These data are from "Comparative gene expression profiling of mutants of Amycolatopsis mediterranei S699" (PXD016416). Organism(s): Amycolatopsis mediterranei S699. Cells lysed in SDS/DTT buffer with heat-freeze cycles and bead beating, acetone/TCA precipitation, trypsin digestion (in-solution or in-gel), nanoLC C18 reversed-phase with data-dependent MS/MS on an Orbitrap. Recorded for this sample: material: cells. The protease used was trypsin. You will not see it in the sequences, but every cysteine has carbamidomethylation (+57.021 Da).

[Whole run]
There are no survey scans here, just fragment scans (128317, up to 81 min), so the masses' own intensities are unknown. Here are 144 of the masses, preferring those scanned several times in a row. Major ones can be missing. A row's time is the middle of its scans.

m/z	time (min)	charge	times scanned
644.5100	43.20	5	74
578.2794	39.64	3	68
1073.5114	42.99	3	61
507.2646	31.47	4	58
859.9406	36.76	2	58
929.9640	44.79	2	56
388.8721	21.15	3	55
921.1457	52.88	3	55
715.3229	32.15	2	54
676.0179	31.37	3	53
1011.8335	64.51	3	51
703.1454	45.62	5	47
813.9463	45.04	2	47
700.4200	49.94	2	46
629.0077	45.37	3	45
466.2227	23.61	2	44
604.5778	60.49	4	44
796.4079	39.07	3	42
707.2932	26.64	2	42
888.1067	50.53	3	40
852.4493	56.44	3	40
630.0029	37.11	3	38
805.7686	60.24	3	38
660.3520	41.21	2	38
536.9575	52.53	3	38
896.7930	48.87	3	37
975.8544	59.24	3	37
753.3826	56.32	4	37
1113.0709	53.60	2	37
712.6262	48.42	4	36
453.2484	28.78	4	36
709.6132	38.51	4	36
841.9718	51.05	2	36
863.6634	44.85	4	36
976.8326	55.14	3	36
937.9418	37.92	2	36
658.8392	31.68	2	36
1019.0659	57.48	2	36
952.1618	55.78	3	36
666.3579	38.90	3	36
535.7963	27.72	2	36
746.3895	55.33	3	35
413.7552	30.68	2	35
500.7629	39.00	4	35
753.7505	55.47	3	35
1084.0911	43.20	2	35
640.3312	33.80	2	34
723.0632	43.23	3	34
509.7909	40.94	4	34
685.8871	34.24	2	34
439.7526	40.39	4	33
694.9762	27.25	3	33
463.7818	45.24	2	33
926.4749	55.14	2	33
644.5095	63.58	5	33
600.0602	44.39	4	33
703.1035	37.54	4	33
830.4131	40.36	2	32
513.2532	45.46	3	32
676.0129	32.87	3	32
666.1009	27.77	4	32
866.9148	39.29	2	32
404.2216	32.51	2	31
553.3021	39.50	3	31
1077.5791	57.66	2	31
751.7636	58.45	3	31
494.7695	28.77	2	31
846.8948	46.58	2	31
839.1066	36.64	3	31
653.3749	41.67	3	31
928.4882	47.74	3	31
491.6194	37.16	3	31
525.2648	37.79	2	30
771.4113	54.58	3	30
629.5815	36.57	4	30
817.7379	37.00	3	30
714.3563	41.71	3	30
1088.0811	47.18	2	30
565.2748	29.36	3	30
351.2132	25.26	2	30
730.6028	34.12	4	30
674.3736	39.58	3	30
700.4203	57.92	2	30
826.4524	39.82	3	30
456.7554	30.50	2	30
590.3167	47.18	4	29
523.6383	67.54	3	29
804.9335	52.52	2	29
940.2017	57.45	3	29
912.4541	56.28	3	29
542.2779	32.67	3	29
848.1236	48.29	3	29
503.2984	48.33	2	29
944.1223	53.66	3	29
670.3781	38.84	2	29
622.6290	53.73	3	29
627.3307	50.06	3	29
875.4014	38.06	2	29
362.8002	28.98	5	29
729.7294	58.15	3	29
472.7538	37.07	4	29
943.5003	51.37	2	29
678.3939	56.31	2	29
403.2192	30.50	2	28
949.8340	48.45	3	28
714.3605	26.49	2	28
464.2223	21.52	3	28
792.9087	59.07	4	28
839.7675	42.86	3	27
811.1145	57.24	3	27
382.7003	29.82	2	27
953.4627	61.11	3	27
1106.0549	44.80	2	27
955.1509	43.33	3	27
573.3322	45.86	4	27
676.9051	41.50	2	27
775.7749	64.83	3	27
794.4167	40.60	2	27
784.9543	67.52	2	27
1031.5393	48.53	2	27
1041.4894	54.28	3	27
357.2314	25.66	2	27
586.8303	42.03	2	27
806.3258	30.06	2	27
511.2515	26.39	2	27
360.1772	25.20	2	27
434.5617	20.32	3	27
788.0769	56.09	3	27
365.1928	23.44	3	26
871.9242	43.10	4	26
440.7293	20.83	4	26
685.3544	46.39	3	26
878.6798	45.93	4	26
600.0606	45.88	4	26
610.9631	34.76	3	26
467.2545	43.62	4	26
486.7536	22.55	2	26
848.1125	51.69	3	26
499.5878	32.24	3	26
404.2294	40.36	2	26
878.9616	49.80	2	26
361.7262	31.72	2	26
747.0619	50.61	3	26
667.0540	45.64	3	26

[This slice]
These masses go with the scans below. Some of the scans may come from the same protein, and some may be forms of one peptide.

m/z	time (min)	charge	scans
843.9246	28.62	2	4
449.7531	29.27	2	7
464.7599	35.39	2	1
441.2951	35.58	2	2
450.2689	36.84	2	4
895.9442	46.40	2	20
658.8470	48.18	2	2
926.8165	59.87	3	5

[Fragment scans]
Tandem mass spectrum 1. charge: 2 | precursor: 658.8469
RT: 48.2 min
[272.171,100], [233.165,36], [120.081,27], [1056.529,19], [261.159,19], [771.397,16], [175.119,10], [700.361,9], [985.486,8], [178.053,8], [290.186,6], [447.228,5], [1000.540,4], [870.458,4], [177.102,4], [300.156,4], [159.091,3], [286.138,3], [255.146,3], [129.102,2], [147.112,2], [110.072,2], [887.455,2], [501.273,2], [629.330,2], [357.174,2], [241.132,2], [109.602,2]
Putative peptide: FLADVAAELDPR 0.99
Source protein: Uncharacterized protein (RAM_06470, A0A9R0NSF7)
Marked peaks:
| m/z | ion |
|---|---|
| 272.171 | y2 |
| 233.165 | a2 |
| 120.081 | immonium F |
| 1056.529 | y10 |
| 261.159 | b2 |
| 771.397 | y7 |
| 175.119 | y1 |
| 700.361 | y6 |
| 985.486 | y9 |
| 447.228 | b4 |
| 870.458 | y8 |
| 300.156 | int. LAD |
| 286.138 | int. ADV |
| 255.146 | y2-NH3 |
| 629.330 | y5 |
| 357.174 | int. ADVA |

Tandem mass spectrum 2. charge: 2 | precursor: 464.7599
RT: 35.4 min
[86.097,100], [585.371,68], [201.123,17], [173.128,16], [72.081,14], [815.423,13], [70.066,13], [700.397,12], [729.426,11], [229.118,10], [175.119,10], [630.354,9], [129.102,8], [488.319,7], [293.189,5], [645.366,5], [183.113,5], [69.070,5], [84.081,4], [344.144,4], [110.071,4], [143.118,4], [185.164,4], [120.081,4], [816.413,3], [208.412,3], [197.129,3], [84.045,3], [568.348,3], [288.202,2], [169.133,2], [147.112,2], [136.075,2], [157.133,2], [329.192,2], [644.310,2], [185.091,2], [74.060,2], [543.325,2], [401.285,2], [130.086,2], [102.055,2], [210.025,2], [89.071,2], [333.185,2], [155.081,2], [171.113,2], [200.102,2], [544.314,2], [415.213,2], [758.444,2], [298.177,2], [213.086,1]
Putative peptide: IDDPSLLR 0.99
Source protein: Uncharacterized protein (RAM_06470, A0A9R0NSF7)
Marked peaks:
| m/z | ion |
|---|---|
| 86.097 | immonium L/I |
| 585.371 | y5 |
| 201.123 | a2 |
| 815.423 | y7 |
| 70.066 | immonium P |
| 700.397 | y6 |
| 229.118 | b2 |
| 175.119 | y1 |
| 488.319 | y4 |
| 293.189 | y5++ |
| 344.144 | b3 |
| 568.348 | y5-NH3 |
| 288.202 | y2 |
| 185.091 | int. PS |
| 401.285 | y3 |
| 298.177 | int. PSL |
| 213.086 | int. DP |
Apparently also in the isolation window: SIVSTLGPR (2+, m/z 465.27): y3 329.192, y5 543.325, y6 630.354, y7 729.426

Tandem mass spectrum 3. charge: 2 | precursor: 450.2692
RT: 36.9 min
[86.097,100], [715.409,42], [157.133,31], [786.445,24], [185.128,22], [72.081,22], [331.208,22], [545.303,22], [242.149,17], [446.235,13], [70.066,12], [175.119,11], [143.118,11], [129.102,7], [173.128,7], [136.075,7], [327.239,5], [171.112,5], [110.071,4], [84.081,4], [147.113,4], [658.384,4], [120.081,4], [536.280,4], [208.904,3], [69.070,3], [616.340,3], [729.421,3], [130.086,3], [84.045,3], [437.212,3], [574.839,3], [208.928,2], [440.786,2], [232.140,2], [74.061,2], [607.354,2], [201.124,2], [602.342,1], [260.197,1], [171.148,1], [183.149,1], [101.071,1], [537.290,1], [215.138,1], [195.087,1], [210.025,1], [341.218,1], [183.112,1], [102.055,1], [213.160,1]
Putative peptide: IAGLVDVGR 0.99
Source protein: Uncharacterized protein (RAM_06470, A0A9R0NSF7)
Marked peaks:
| m/z | ion |
|---|---|
| 86.097 | immonium L/I |
| 715.409 | y7 |
| 157.133 | a2 |
| 786.445 | y8 |
| 185.128 | b2 |
| 72.081 | immonium V |
| 331.208 | y3 |
| 545.303 | y5 |
| 242.149 | b3 |
| 446.235 | y4 |
| 175.119 | y1 |
| 143.118 | int. GL-CO |
| 171.112 | int. GL |
| 658.384 | y6 |
| 232.140 | y2 |
| 341.218 | int. AGLV |
| 213.160 | int. LV |

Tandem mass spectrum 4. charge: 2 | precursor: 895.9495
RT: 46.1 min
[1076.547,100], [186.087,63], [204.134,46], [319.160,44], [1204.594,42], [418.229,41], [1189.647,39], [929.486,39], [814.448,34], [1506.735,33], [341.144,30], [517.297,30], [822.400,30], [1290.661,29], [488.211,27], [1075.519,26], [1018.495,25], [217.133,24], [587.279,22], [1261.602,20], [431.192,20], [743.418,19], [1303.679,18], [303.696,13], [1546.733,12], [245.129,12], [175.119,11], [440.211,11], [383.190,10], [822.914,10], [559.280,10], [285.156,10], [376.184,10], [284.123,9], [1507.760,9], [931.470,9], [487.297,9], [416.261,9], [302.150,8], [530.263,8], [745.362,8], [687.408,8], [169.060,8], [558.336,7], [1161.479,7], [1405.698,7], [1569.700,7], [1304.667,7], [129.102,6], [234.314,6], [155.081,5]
Putative peptide: GQVTDTLFDANAAALQR 0.90
Source protein: Uncharacterized protein (RAM_06470, A0A9R0NSF7)
Marked peaks:
| m/z | ion |
|---|---|
| 1076.547 | y10 |
| 186.087 | b2 |
| 1189.647 | y11 |
| 929.486 | y9 |
| 814.448 | y8 |
| 1506.735 | y14 |
| 1290.661 | y12 |
| 743.418 | y7 |
| 175.119 | y1 |
| 285.156 | b3 |
| 376.184 | int. LFD |
| 487.297 | y4 |
| 416.261 | y3 |
| 530.263 | y10-NH3++ |
| 745.362 | y14-NH3++ |
| 169.060 | b2-NH3 |
| 558.336 | y5 |
| 1405.698 | y13 |

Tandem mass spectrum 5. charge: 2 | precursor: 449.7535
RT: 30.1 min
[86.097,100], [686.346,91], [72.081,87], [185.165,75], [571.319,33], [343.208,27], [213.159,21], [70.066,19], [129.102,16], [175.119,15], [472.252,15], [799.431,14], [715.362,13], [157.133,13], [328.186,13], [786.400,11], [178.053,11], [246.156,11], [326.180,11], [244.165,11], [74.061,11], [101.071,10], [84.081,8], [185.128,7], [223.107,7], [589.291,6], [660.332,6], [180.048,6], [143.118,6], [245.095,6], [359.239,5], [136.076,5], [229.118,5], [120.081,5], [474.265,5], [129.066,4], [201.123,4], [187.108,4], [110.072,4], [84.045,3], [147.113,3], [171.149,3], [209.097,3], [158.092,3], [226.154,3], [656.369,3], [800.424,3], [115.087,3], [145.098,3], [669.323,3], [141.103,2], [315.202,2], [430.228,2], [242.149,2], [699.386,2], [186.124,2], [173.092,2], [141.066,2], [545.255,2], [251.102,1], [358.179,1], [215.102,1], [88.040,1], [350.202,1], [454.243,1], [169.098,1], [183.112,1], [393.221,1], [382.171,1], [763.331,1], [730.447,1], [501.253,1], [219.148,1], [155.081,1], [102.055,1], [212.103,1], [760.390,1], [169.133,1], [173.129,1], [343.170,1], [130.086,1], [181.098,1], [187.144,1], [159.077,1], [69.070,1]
Putative peptide: VLDVEPAR 0.99
Source protein: Uncharacterized protein (RAM_06470, A0A9R0NSF7)
Marked peaks:
| m/z | ion |
|---|---|
| 86.097 | immonium L/I |
| 686.346 | y6 |
| 72.081 | immonium V |
| 185.165 | a2 |
| 571.319 | y5 |
| 343.208 | y3 |
| 213.159 | b2 |
| 70.066 | immonium P |
| 175.119 | y1 |
| 472.252 | y4 |
| 799.431 | y7 |
| 328.186 | b3 |
| 246.156 | y2 |
| 326.180 | y3-NH3 |
| 229.118 | int. LD |
| 201.123 | int. LD-CO |
| 187.108 | int. DV-CO |
| 84.045 | immonium E-H2O |
| 158.092 | y1-NH3 |
| 669.323 | y6-NH3 |
| 141.103 | int. PA-CO |
| 215.102 | int. DV |
| 88.040 | immonium D |
| 454.243 | y4-H2O |
| 169.098 | int. PA |
| 102.055 | immonium E |

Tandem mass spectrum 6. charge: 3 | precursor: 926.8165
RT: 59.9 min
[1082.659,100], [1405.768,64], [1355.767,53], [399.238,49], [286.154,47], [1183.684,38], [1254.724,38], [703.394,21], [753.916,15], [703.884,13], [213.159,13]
Putative peptide: LVTAASADEDLWTPALDLLTHLGEAR 0.60
Source protein: Uncharacterized protein (RAM_06470, A0A9R0NSF7), if the peptide is right
Marked peaks:
| m/z | ion |
|---|---|
| 1405.768 | y13 |
| 703.394 | y13++ |
| 753.916 | y14++ |
| 213.159 | b2 |

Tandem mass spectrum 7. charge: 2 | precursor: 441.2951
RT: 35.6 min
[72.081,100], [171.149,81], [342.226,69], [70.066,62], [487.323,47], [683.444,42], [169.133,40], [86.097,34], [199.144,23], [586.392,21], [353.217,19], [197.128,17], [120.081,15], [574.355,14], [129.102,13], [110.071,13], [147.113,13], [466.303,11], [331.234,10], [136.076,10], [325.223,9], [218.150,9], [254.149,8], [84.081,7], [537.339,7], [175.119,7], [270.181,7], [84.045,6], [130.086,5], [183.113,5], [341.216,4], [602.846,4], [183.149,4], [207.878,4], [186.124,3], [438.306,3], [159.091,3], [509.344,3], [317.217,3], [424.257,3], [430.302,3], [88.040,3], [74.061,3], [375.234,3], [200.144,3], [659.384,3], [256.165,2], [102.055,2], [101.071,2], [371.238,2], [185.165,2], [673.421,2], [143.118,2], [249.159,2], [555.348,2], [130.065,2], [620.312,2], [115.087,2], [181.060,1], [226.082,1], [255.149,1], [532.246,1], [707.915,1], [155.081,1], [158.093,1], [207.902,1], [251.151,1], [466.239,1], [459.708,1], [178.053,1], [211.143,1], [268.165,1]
Putative peptide: VVPVGVLAK 0.99
Source protein: Uncharacterized protein (RAM_06470, A0A9R0NSF7)
Marked peaks:
| m/z | ion |
|---|---|
| 72.081 | immonium V |
| 171.149 | a2 |
| 342.226 | y7++ |
| 70.066 | immonium P |
| 487.323 | y5 |
| 683.444 | y7 |
| 169.133 | int. VP-CO |
| 86.097 | immonium L/I |
| 199.144 | b2 |
| 586.392 | y6 |
| 353.217 | int. VPVG |
| 197.128 | int. VP |
| 129.102 | y1-H2O |
| 147.113 | y1 |
| 466.303 | int. PVGVL |
| 331.234 | y3 |
| 218.150 | y2 |
| 254.149 | int. PVG |
| 84.081 | immonium K-NH3 |
| 537.339 | int. PVGVLA |
| 270.181 | int. GVL |
| 130.086 | y1-NH3 |
| 341.216 | int. GVLA |
| 430.302 | y4 |
| 256.165 | int. VGV |

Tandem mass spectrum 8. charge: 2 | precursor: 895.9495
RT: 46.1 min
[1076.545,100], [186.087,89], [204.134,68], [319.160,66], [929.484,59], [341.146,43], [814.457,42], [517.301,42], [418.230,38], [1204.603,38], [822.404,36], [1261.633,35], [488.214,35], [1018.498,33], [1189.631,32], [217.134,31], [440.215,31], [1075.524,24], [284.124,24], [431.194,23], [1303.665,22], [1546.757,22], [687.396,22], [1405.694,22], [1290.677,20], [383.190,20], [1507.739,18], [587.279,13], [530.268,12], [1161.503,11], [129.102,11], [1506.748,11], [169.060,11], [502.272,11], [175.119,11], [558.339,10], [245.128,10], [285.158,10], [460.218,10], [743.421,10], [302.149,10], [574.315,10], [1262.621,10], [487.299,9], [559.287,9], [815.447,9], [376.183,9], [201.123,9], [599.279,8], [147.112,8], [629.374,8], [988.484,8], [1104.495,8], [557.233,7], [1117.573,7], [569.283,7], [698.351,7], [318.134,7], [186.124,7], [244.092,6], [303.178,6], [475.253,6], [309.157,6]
The same precursor as scan 4 and at about the same time. The peaks in common include scan 4's y7, y8, y9, y10, y11, y12, y13 and y14.
Putative peptide: GQVTDTLFDANAAALQR 0.90
Source protein: Uncharacterized protein (RAM_06470, A0A9R0NSF7)
Marked peaks:
| m/z | ion |
|---|---|
| 1076.545 | y10 |
| 186.087 | b2 |
| 929.484 | y9 |
| 814.457 | y8 |
| 1189.631 | y11 |
| 1405.694 | y13 |
| 1290.677 | y12 |
| 1507.739 | y14 iso1 |
| 530.268 | y10-NH3++ |
| 1506.748 | y14 |
| 169.060 | b2-NH3 |
| 175.119 | y1 |
| 558.339 | y5 |
| 285.158 | b3 |
| 743.421 | y7 |
| 487.299 | y4 |
| 629.374 | y6 |
| 303.178 | y2 |

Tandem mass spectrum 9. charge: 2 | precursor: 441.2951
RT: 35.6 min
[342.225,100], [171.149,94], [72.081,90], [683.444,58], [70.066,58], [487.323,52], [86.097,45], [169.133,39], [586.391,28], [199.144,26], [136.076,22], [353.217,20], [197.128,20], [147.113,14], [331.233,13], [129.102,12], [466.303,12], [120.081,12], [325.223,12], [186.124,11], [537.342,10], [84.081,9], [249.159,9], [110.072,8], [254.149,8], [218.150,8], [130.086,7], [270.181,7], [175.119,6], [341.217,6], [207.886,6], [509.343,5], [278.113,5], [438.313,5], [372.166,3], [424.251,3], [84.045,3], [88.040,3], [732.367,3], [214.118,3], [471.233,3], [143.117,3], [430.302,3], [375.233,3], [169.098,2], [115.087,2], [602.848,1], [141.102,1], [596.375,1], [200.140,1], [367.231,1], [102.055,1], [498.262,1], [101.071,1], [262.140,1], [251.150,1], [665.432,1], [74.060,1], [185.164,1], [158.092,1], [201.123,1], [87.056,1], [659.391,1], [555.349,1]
The same precursor as scan 7 and at about the same time. The peaks in common include that scan's y1, y2, y3, y4, y5, y6, y7 and y7++.
Putative peptide: VVPVGVLAK 0.99
Source protein: Uncharacterized protein (RAM_06470, A0A9R0NSF7)
Marked peaks:
| m/z | ion |
|---|---|
| 342.225 | y7++ |
| 171.149 | a2 |
| 72.081 | immonium V |
| 683.444 | y7 |
| 70.066 | immonium P |
| 487.323 | y5 |
| 86.097 | immonium L/I |
| 169.133 | int. VP-CO |
| 586.391 | y6 |
| 199.144 | b2 |
| 353.217 | int. VPVG |
| 197.128 | int. VP |
| 147.113 | y1 |
| 331.233 | y3 |
| 129.102 | y1-H2O |
| 466.303 | int. PVGVL |
| 537.342 | int. PVGVLA |
| 84.081 | immonium K-NH3 |
| 254.149 | int. PVG |
| 218.150 | y2 |
| 130.086 | y1-NH3 |
| 270.181 | int. GVL |
| 341.217 | int. GVLA |
| 430.302 | y4 |
| 200.140 | y2-H2O |
| 201.123 | y2-NH3 |

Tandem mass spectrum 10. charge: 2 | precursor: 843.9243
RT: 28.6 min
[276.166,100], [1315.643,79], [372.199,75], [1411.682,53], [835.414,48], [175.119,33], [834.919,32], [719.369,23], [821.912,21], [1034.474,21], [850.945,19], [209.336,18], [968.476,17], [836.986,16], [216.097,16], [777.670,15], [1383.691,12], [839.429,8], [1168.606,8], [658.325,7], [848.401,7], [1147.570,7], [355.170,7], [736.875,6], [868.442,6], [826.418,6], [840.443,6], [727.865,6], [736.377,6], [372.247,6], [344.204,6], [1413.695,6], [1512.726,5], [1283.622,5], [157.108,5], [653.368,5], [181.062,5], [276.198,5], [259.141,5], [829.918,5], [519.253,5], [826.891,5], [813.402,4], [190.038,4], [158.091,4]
Putative peptide: not identified

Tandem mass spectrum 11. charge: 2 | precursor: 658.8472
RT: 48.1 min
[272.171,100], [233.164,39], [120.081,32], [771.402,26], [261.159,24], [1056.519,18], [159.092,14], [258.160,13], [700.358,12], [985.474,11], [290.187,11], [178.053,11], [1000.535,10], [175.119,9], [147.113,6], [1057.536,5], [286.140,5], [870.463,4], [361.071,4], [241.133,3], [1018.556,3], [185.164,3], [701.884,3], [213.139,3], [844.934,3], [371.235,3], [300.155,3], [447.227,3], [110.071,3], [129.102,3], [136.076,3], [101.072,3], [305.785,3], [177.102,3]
Same precursor as scan 1 and at about the same time. Recurring here: that scan's b2, b4, y1, y2, y6, y7, y8 and y10.
Putative peptide: FLADVAAELDPR 0.99
Source protein: Uncharacterized protein (RAM_06470, A0A9R0NSF7)
Marked peaks:
| m/z | ion |
|---|---|
| 272.171 | y2 |
| 233.164 | a2 |
| 120.081 | immonium F |
| 771.402 | y7 |
| 261.159 | b2 |
| 1056.519 | y10 |
| 700.358 | y6 |
| 175.119 | y1 |
| 286.140 | int. ADV |
| 870.463 | y8 |
| 300.155 | int. LAD |
| 447.227 | b4 |

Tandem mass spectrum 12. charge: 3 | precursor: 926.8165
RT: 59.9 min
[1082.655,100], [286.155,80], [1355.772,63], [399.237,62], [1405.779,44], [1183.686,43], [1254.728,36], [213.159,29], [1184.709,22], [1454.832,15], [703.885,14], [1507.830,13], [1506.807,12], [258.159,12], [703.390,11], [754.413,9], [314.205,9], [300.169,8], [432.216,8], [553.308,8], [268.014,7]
Putative peptide: LVTAASADEDLWTPALDLLTHLGEAR 0.60
Source protein: Uncharacterized protein (RAM_06470, A0A9R0NSF7), if the peptide is right
Marked peaks:
| m/z | ion |
|---|---|
| 1405.779 | y13 |
| 213.159 | b2 |
| 1506.807 | y14 |
| 703.390 | y13++ |
| 314.205 | b3 |
| 432.216 | y4 |

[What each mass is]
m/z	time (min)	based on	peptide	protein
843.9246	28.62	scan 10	no label	-
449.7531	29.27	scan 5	VLDVEPAR	Uncharacterized protein (A0A9R0NSF7)
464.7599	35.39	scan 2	IDDPSLLR	Uncharacterized protein (A0A9R0NSF7)
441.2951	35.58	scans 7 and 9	VVPVGVLAK	Uncharacterized protein (A0A9R0NSF7)
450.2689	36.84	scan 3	IAGLVDVGR	Uncharacterized protein (A0A9R0NSF7)
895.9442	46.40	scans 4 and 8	GQVTDTLFDANAAALQR	Uncharacterized protein (A0A9R0NSF7)
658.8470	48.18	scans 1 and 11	FLADVAAELDPR	Uncharacterized protein (A0A9R0NSF7)
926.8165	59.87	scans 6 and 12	LVTAASADEDLWTPALDLLTHLGEAR (uncertain)	Uncharacterized protein (A0A9R0NSF7), if the peptide is right

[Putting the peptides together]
- Scans 1, 2, 3, 4, 5, 7, 8, 9 and 11: 6 peptides of Uncharacterized protein (RAM_06470, A0A9R0NSF7). These scans cover residues 17-24, 41-57, 64-72, 86-94, 106-117 and 166-173 of its 248 residues. Scans 6 and 12 may belong here too.